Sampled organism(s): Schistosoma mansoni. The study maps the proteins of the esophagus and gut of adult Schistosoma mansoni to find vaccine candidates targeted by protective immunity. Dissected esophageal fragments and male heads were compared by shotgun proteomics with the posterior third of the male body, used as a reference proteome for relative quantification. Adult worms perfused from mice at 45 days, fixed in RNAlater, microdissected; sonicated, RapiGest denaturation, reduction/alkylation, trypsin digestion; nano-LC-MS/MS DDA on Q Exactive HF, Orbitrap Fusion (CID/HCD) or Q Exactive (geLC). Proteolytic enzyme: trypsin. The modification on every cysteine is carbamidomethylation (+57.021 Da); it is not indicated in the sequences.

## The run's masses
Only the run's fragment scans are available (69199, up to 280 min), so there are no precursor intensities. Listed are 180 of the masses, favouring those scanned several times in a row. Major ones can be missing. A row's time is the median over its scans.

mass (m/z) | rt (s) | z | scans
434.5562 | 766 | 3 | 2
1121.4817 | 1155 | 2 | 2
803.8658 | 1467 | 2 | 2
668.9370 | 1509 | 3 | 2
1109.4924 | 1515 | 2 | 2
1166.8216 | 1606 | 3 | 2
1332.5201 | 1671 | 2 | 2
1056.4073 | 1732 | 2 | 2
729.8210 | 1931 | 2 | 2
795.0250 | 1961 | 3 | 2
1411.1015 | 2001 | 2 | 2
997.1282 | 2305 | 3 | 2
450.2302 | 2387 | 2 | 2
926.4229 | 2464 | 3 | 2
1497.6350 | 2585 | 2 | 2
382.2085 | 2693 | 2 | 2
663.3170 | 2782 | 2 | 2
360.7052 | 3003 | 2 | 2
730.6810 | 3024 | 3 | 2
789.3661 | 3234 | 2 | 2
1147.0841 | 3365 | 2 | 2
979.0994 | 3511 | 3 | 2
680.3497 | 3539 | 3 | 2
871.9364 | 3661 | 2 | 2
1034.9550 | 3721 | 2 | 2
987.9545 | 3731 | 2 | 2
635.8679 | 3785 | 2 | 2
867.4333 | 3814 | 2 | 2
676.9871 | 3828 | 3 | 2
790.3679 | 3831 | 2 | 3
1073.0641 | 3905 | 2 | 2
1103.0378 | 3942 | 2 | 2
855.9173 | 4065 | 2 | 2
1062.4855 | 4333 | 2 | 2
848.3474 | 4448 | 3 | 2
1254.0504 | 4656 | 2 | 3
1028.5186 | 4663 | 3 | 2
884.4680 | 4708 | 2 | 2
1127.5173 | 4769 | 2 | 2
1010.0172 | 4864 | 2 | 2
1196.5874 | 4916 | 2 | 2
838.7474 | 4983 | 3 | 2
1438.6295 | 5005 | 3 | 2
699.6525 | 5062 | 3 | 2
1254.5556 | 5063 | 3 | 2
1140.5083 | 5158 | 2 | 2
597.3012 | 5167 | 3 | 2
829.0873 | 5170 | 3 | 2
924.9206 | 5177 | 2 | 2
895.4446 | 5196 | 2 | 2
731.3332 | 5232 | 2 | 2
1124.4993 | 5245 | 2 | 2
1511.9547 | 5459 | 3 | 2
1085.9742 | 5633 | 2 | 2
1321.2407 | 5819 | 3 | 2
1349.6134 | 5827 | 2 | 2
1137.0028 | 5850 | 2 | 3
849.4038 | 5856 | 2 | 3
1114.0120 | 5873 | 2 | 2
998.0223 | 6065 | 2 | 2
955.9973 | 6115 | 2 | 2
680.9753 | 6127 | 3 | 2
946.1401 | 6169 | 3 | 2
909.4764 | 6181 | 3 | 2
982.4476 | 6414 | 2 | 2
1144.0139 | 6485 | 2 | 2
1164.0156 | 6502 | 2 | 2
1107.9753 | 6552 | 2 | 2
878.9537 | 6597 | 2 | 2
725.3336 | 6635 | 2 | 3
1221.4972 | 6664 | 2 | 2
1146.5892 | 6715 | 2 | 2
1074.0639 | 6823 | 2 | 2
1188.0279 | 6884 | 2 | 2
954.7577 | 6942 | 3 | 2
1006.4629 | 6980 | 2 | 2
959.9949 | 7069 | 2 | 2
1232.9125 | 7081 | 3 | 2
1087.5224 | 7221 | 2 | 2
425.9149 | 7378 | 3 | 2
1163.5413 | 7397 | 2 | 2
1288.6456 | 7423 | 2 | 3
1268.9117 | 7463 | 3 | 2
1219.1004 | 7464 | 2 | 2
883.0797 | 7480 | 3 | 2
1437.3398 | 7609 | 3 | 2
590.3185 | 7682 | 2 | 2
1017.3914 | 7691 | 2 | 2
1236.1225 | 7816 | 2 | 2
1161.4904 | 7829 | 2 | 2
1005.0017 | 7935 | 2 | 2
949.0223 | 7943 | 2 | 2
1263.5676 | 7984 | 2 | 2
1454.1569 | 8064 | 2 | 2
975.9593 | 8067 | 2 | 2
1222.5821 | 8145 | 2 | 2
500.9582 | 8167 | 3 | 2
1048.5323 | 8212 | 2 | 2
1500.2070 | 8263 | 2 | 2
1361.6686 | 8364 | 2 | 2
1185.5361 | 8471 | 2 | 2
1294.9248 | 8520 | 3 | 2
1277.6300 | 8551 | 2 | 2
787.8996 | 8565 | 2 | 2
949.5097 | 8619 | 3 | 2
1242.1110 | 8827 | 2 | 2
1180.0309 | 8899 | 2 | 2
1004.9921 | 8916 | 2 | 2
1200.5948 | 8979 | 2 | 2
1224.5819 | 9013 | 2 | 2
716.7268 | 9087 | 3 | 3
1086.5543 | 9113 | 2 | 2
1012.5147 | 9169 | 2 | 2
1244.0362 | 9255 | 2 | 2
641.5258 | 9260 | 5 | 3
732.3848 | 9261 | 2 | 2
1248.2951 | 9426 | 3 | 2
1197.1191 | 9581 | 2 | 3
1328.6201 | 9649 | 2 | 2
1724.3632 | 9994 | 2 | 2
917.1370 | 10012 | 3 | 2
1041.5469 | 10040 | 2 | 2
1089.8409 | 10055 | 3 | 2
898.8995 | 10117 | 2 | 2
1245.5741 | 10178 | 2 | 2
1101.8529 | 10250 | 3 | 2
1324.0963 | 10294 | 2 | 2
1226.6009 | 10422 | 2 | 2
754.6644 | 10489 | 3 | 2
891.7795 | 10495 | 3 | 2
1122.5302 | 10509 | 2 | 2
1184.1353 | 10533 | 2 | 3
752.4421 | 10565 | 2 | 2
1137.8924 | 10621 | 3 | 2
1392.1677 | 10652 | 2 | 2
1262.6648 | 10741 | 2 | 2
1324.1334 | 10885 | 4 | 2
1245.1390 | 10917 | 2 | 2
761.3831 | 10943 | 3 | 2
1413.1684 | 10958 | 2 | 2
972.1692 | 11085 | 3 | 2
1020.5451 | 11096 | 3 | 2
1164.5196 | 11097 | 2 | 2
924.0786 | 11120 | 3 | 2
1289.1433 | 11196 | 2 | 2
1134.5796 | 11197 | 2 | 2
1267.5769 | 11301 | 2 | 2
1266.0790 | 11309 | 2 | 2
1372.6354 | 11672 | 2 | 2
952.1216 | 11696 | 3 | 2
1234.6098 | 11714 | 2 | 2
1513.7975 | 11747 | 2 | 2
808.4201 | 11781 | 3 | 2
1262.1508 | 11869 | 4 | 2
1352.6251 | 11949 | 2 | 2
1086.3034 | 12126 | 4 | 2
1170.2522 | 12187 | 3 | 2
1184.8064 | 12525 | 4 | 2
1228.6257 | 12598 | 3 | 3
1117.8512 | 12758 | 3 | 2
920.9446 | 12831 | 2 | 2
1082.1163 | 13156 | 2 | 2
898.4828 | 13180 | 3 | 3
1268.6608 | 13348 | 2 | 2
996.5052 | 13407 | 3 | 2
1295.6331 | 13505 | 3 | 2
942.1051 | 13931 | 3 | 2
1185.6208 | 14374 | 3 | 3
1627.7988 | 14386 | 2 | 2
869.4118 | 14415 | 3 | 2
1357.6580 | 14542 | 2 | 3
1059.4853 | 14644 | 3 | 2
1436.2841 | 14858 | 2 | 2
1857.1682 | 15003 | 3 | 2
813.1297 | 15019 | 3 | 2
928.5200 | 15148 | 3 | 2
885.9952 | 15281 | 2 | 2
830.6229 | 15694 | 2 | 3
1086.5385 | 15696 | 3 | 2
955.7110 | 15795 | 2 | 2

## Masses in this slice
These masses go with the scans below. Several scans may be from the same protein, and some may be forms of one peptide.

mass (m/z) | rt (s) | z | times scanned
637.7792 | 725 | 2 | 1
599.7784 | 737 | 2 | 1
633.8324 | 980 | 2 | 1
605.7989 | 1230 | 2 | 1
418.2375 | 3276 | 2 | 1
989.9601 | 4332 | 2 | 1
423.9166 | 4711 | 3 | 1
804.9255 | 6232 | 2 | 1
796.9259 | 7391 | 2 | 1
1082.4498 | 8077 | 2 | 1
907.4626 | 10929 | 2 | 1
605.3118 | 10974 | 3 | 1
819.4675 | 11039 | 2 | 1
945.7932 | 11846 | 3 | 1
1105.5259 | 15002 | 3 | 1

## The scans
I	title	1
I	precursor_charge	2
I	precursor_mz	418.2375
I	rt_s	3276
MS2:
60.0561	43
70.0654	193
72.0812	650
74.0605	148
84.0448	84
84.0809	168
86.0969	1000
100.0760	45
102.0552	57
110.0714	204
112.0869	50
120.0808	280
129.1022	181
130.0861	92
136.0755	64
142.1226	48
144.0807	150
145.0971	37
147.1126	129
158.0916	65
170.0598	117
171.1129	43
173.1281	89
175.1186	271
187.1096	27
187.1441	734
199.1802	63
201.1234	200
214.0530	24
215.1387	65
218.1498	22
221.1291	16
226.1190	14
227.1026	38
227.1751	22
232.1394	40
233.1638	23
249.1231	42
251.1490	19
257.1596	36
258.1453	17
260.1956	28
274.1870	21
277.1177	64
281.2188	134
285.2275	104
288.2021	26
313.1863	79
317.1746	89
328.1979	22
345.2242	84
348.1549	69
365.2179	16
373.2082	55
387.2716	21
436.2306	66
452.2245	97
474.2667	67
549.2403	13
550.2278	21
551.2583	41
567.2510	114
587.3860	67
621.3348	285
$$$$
Peptide call: TIFEAVR [almost certain]
Peak annotations: V immonium 72.0812, a1 74.0605, E-H2O immonium 84.0448, L/I immonium 86.0969, E immonium 102.0552, R-NH3 immonium 112.0869, F immonium 120.0808, y1-NH3 158.0916, AV internal 171.1129, y1 175.1186, a2 187.1441, b2 215.1387, FE-CO internal 249.1231, y2-NH3 257.1596, y2 274.1870, FE internal 277.1177, y3-NH3 328.1979, y3 345.2242, FEA internal 348.1549, y4 474.2667, y5 621.3348

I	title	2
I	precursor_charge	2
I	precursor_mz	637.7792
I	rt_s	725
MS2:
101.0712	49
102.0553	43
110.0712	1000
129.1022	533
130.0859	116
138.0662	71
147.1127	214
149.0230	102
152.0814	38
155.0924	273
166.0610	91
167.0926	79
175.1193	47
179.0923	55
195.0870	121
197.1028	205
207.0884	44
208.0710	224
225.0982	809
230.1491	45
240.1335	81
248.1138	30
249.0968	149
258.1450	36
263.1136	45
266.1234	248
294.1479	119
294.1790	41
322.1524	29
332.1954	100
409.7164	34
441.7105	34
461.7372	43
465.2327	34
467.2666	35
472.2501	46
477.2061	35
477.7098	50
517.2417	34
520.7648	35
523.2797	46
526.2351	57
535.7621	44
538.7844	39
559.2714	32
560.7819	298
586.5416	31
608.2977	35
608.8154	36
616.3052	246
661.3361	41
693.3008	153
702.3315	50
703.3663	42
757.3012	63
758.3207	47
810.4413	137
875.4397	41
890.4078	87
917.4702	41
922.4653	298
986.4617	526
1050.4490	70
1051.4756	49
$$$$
Peptide call: SHPPVSNM(+15.99)DM(+15.99)K [highly likely]
Peak annotations: H immonium 110.0712, y1-H2O 129.1022, y1-NH3 130.0859, y1 147.1127, a2 197.1028, b2-H2O 207.0884, b2 225.0982, y2-CH4SO 230.1491, y2 294.1479, PPV internal 294.1790, b3 322.1524, y8++ 477.2061, y9-CH4SO 986.4617, y9 1050.4490

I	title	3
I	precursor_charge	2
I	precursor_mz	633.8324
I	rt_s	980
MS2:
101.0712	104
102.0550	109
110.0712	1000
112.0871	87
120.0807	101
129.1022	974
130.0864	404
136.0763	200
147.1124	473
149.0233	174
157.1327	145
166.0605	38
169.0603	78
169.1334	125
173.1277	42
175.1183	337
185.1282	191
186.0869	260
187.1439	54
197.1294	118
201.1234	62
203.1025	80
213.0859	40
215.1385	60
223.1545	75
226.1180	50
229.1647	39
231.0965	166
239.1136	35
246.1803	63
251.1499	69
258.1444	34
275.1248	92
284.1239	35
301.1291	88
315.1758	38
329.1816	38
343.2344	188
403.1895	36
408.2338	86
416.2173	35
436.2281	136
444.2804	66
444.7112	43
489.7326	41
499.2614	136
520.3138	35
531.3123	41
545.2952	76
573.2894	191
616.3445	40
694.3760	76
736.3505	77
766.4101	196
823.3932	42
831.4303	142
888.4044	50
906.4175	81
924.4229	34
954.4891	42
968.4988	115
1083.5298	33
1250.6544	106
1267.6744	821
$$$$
Peptide call: ANIHHYSTPVK [almost certain]
Peak annotations: H immonium 110.0712, y1-H2O 129.1022, y1-NH3 130.0864, Y immonium 136.0763, y1 147.1124, b2-NH3 169.0603, PV-CO internal 169.1334, b2 186.0869, PV internal 197.1294, IH-CO internal 223.1545, y2 246.1803, IH internal 251.1499, HH internal 275.1248, HY internal 301.1291, y3 343.2344, b7-H2O++ 403.1895, a4 408.2338, y7++ 416.2173, b4 436.2281, y4 444.2804, y5 531.3123, a5 545.2952, b5 573.2894, y6 694.3760, b6 736.3505, b7 823.3932, y7 831.4303, b8-H2O 906.4175, b8 924.4229, y8 968.4988

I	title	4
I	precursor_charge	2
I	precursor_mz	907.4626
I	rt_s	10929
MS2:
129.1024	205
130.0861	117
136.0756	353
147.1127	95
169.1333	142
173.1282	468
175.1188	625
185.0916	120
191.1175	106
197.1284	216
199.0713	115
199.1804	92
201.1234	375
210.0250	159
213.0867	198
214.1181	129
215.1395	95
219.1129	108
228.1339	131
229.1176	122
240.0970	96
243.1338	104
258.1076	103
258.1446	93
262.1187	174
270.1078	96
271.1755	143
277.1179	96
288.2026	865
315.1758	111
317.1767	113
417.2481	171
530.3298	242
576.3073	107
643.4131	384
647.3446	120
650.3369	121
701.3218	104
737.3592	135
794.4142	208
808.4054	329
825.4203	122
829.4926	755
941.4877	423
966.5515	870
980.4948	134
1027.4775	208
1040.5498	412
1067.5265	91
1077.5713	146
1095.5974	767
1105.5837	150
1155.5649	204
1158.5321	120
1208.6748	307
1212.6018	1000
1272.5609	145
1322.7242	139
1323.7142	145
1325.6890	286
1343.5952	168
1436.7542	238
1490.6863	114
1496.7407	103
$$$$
Peptide call: ETFNNLEHWLLELR [almost certain]
Peak annotations: y1 175.1188, b2-H2O 213.0867, y2-NH3 271.1755, y2 288.2026, y3 417.2481, y4 530.3298, y5 643.4131, b6-H2O 701.3218, y6 829.4926, y7 966.5515, y8 1095.5974, y9 1208.6748, y10 1322.7242, y11 1436.7542

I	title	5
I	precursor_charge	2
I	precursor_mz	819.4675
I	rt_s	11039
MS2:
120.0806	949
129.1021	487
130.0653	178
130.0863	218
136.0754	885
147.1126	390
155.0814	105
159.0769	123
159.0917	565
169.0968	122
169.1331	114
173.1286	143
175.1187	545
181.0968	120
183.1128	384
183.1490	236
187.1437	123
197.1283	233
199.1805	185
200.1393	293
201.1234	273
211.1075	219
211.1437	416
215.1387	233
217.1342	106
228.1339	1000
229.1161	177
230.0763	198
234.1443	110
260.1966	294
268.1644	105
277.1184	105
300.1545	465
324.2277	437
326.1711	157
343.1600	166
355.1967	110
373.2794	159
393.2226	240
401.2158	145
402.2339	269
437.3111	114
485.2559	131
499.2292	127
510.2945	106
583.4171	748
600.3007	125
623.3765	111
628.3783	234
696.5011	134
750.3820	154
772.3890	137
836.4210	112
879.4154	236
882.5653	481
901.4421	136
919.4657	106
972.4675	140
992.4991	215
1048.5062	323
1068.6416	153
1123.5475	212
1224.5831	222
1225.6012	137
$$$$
Peptide call: LNIDNWGELPLIIK [almost certain]
Peak annotations: y1-H2O 129.1021, y1-NH3 130.0863, y1 147.1126, W immonium 159.0917, a2 200.1393, b2-NH3 211.1075, b2 228.1339, y2 260.1966, GEL internal 300.1545, LPL internal 324.2277, NID internal 343.1600, y3 373.2794, LPLI internal 437.3111, y5 583.4171, y6 696.5011, y8 882.5653, y9 1068.6416

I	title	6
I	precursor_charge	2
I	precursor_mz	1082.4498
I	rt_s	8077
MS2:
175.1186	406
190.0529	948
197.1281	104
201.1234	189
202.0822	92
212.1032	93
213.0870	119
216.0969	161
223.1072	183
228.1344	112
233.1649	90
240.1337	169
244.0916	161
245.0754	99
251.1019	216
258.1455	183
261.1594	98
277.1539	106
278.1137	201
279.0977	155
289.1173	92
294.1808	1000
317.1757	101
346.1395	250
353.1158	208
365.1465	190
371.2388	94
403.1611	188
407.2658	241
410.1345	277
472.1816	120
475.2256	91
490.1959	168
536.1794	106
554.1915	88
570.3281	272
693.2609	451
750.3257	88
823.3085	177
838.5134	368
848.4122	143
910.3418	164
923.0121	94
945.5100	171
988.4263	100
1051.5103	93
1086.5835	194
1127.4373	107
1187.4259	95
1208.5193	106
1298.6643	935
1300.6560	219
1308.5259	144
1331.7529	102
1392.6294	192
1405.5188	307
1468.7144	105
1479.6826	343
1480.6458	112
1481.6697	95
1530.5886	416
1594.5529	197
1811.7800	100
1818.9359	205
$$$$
Peptide call: (+42.01)-M(+15.99)YGGSMSGKDDEYDYLFK [almost certain]
Peak annotations: b1 190.0529, GGS internal 202.0822, y2-NH3 277.1539, YGG internal 278.1137, b2-CH4SO 289.1173, y2 294.1808, b3-CH4SO 346.1395, b2 353.1158, YGGS internal 365.1465, b4-CH4SO 403.1611, y3 407.2658, b3 410.1345, b5-CH4SO 490.1959, b5-H2O 536.1794, b5 554.1915, y4 570.3281, y6 848.4122, b11 1187.4259, y11 1392.6294, b14 1594.5529, y16 1811.7800

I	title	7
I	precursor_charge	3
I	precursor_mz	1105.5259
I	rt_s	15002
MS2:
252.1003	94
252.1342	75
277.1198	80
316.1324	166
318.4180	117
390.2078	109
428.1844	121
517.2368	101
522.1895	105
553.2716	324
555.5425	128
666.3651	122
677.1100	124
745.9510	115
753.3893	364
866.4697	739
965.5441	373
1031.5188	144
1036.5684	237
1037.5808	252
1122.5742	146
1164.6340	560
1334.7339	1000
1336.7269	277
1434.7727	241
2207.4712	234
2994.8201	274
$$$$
Peptide call: none found

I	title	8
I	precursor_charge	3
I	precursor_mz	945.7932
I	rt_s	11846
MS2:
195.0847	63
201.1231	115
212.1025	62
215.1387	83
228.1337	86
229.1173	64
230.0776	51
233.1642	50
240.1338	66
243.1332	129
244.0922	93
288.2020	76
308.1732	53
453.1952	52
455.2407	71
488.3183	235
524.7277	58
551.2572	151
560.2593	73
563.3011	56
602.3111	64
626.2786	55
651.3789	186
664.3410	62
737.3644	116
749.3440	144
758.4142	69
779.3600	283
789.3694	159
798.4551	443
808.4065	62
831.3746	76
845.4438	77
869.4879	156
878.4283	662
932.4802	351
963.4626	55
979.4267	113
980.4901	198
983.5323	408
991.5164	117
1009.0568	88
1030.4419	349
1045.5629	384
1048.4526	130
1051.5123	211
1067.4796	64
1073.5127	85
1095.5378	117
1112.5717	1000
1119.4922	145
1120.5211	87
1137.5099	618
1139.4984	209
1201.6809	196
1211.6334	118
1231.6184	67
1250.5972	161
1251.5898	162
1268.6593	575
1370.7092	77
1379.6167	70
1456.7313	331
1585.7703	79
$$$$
Peptide call: HGLFFM(+15.99)ETSALESTGVENAFYSILR [almost certain]
Peak annotations: b2 195.0847, SI internal 201.1231, LE-CO internal 215.1387, VE internal 229.1173, LE internal 243.1332, EN internal 244.0922, y2 288.2020, b3 308.1732, b4 455.2407, y4 488.3183, b9-H2O++ 524.7277, b10-H2O++ 560.2593, b5 602.3111, y5 651.3789, b6 749.3440, y6 798.4551, y7 869.4879, b8 979.4267, y8 983.5323, b9-H2O 1048.4526, y9-NH3 1095.5378, y9 1112.5717, b10-H2O 1119.4922, b10 1137.5099, y10 1211.6334, b11 1250.5972, b11 iso1 1251.5898, y11 1268.6593, b12 1379.6167, y13 1456.7313, y14 1585.7703

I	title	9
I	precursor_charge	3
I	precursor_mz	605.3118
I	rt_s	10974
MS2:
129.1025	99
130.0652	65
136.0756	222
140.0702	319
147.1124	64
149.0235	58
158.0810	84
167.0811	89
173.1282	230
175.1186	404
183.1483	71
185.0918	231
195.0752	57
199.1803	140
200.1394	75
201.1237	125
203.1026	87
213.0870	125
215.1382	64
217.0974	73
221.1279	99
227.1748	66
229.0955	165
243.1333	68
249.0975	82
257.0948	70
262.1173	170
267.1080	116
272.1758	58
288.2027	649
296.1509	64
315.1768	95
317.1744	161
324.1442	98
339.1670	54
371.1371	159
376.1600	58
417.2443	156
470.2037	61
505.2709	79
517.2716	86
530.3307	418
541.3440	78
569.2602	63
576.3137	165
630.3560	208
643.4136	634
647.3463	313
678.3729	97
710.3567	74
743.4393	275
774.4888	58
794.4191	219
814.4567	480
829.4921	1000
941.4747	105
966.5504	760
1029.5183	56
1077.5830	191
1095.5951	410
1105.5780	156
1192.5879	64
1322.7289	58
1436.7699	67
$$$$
The same neutral mass as scan 4, at another charge. Recurring here: scan 4's y3, y4, y5, y6, y7, y8, y10 and y11.
Peptide call: ETFNNLEHWLLELR [almost certain]
Peak annotations: y1 175.1186, LL-CO internal 199.1803, a2 203.1026, b2-H2O 213.0870, LE-CO internal 215.1382, LL internal 227.1748, LE internal 243.1333, EH-H2O internal 249.0975, FN internal 262.1173, EH internal 267.1080, y2 288.2027, HW-CO internal 296.1509, HW internal 324.1442, FNN internal 376.1600, y3 417.2443, y4 530.3307, y5 643.4136, y6 829.4921, y7 966.5504, y8-H2O 1077.5830, y8 1095.5951, y10 1322.7289, y11 1436.7699

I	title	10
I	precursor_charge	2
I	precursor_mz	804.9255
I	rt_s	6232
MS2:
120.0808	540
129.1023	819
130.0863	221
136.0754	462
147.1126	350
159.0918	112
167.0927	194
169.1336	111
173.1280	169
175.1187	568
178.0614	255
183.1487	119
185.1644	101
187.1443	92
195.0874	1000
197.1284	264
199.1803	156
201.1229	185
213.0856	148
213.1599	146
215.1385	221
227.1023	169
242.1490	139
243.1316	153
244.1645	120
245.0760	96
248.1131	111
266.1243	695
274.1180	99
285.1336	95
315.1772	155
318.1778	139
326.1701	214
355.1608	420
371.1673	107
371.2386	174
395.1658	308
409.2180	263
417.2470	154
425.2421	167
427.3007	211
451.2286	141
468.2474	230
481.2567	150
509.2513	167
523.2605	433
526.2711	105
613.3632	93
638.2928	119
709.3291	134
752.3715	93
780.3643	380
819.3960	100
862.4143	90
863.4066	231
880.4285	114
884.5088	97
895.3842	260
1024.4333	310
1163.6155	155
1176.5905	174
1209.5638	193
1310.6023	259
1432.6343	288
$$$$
Peptide call: GHAEPDIVIM(+15.99)LVGNK [almost certain]
Peak annotations: y1-H2O 129.1023, y1-NH3 130.0863, y1 147.1126, a2 167.0927, b2 195.0874, b3-H2O 248.1131, b3 266.1243, y3 318.1778, PDI internal 326.1701, b4 395.1658, y4 417.2470, PDIV internal 425.2421, y6-CH4SO 613.3632, b8 819.3960

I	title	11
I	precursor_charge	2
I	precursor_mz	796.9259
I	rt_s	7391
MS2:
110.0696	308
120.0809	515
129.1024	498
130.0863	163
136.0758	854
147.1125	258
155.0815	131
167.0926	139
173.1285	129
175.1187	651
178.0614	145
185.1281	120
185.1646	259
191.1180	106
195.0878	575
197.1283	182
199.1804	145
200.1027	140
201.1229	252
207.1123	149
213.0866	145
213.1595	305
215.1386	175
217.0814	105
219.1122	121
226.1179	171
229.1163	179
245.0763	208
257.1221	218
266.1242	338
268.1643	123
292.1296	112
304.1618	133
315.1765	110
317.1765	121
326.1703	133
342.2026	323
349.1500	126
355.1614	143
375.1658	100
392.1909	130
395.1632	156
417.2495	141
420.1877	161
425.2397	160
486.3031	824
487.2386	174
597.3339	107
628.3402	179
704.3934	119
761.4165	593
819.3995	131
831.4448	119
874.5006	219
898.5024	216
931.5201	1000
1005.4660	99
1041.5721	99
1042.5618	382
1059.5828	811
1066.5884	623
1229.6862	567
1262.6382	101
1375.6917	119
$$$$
Peptide call: AGAYGIQGLGSSLIER at M+1 [highly likely]
Peak annotations: Y immonium 136.0758, y1 175.1187, b3 200.1027, GAY internal 292.1296, y2 304.1618, GAYG internal 349.1500, a5 392.1909, y3 417.2495, b5 420.1877, y6 704.3934, y7 761.4165, b9 831.4448, y8 874.5006, y9 931.5201, y10-H2O 1041.5721, y10-NH3 1042.5618, y10 1059.5828, y12 1229.6862

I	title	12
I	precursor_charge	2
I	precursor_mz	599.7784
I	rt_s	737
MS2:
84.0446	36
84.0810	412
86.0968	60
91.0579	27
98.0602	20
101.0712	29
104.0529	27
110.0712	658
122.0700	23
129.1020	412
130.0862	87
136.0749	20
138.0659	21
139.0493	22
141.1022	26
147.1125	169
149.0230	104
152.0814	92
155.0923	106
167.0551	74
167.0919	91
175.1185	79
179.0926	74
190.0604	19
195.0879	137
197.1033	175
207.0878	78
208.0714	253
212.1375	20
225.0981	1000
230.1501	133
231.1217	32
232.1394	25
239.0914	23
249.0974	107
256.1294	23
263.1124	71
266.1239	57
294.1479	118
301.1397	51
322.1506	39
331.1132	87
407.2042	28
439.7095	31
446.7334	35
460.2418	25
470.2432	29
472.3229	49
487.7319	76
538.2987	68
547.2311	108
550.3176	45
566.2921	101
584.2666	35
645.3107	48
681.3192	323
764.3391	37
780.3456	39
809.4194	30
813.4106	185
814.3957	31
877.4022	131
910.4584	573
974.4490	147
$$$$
Peptide call: SHPPASNVDM(+15.99)K [almost certain]
Peak annotations: K-NH3 immonium 84.0810, M immonium 104.0529, H immonium 110.0712, y1-H2O 129.1020, y1-NH3 130.0862, y1 147.1125, a2 197.1033, b2-H2O 207.0878, b2 225.0981, y2-CH4SO 230.1501, PAS internal 256.1294, y2 294.1479, b3 322.1506, y9++ 487.7319, PPASNV internal 566.2921, PASNVD internal 584.2666, y7 780.3456, y8-CH4SO 813.4106, y8 877.4022, y9-CH4SO 910.4584, y9 974.4490

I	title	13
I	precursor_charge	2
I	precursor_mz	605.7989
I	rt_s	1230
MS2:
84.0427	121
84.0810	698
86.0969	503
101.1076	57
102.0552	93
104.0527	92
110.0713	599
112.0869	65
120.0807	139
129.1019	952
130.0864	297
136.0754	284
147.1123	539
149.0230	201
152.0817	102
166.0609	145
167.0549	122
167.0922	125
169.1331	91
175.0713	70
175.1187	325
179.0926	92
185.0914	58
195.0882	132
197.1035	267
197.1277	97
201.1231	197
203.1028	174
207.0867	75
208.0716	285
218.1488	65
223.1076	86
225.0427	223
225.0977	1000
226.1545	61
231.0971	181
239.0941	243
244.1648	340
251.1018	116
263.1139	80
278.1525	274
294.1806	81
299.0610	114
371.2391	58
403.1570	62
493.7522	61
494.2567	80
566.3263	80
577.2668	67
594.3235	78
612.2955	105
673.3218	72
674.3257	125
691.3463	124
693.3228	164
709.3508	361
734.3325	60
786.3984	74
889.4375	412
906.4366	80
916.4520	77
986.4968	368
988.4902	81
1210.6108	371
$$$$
Peptide call: SHPPVSNVDMK [almost certain]
Peak annotations: K-NH3 immonium 84.0810, K immonium 101.1076, M immonium 104.0527, H immonium 110.0713, y1-H2O 129.1019, y1-NH3 130.0864, y1 147.1123, a2 197.1035, b2-H2O 207.0867, b2 225.0977, y2 278.1525, PPV internal 294.1806, y9++ 493.7522, PPVSNV internal 594.3235, PVSNVD internal 612.2955, y6 693.3228, y8 889.4375, y9 986.4968

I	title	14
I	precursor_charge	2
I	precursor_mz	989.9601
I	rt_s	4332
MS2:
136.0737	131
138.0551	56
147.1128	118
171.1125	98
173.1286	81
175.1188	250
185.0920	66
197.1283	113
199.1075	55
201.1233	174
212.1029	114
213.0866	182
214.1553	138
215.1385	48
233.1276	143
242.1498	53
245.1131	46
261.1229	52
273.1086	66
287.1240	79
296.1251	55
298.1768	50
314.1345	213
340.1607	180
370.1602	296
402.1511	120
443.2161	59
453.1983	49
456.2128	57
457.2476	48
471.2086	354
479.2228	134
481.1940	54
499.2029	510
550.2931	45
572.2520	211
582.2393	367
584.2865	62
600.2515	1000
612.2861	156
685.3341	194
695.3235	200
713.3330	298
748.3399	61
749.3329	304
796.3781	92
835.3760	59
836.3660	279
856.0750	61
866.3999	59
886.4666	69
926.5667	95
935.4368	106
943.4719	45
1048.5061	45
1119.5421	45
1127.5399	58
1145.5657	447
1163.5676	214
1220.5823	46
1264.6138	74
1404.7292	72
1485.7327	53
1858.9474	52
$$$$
Peptide call: MSP(+15.99)YPNQPIVSPN(+0.98)TDSSK [less likely] or MSPYP(+15.99)NQPIVSPN(+0.98)TDSSK [less likely] or M(+15.99)SPYPNQPIVSPN(+0.98)TDSSK [less likely]
Too few site-determining ions to place the modification firmly.
Peak annotations (first sequence): Y immonium 136.0737, y1 147.1128, y13-H2O++ 685.3341, y7 749.3329, y8 836.3660, y9 935.4368, y10 1048.5061, y11-H2O 1127.5399, y11 1145.5657

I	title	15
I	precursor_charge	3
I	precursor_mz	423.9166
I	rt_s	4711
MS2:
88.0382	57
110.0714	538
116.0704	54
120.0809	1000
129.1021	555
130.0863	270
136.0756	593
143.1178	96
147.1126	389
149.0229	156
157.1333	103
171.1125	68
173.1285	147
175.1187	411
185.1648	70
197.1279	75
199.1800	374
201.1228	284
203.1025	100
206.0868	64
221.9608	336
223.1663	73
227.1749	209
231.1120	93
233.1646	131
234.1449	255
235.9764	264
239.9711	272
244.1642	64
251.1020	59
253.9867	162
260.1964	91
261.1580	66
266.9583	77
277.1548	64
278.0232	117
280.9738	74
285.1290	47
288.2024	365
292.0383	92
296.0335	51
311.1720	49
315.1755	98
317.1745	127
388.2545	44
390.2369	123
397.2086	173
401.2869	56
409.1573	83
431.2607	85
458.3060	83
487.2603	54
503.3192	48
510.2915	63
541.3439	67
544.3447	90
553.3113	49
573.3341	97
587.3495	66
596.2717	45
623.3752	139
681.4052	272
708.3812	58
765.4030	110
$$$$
Peptide call: QSIIFHGVQLK [almost certain]
Peak annotations: H immonium 110.0714, F immonium 120.0809, y1-H2O 129.1021, y1-NH3 130.0863, y1 147.1126, y4++ 244.1642, y2 260.1964, b3-H2O 311.1720, y3 388.2545, y5 544.3447, b10-H2O++ 553.3113, y6 681.4052, b6-H2O 708.3812, b7-H2O 765.4030

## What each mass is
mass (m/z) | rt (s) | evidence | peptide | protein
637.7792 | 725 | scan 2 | SHPPVSNM(+15.99)DM(+15.99)K | a variant or close relative of Ras-related protein Rab-25 (A0AA82N7T2)
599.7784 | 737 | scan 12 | SHPPASNVDM(+15.99)K | Ras-related protein Rab-25 (A0AA82N7T2)
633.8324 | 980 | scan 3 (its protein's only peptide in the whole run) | ANIHHYSTPVK | Large ribosomal subunit protein uL16m (G4V6H6) (rests on one peptide)
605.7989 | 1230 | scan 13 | SHPPVSNVDMK | a variant or close relative of Ras-related protein Rab-25 (A0AA82N7T2)
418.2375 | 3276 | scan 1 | TIFEAVR | Ras-related protein Rab-25 (A0AA82N7T2)
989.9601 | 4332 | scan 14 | MSP(+15.99)YPNQPIVSPN(+0.98)TDSSK (only a guess) | Ras-related protein Rab-25 (A0AA82N7T2), if the peptide is right
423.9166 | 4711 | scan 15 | QSIIFHGVQLK | Putative integrin alpha-ps (A0A3Q0KSP5)
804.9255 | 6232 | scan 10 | GHAEPDIVIM(+15.99)LVGNK | Ras-related protein Rab-25 (A0AA82N7T2)
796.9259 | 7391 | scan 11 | AGAYGIQGLGSSLIER at M+1 | -
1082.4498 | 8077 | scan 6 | (+42.01)-M(+15.99)YGGSMSGKDDEYDYLFK | a variant or close relative of Ras-related protein Rab-25 (A0AA82N7T2)
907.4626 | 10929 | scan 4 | ETFNNLEHWLLELR | Ras-related protein Rab-25 (A0AA82N7T2)
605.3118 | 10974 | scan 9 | ETFNNLEHWLLELR | Ras-related protein Rab-25 (A0AA82N7T2)
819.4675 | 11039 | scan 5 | LNIDNWGELPLIIK | Putative integrin alpha-ps (A0A3Q0KSP5)
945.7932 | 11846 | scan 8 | HGLFFM(+15.99)ETSALESTGVENAFYSILR | Ras-related protein Rab-25 (A0AA82N7T2)
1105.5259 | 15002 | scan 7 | unlabelled | -

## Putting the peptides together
- Scans 1, 2, 4, 6, 8, 9, 10, 12 and 13: 8 peptides of Ras-related protein Rab-25 (A0AA82N7T2) or of its close relatives. Scan 14 may belong here too.
- Scans 5 and 15: 2 peptides of Putative integrin alpha-ps (A0A3Q0KSP5). These scans cover residues 1270-1283 and 1321-1331 of its 1535 residues.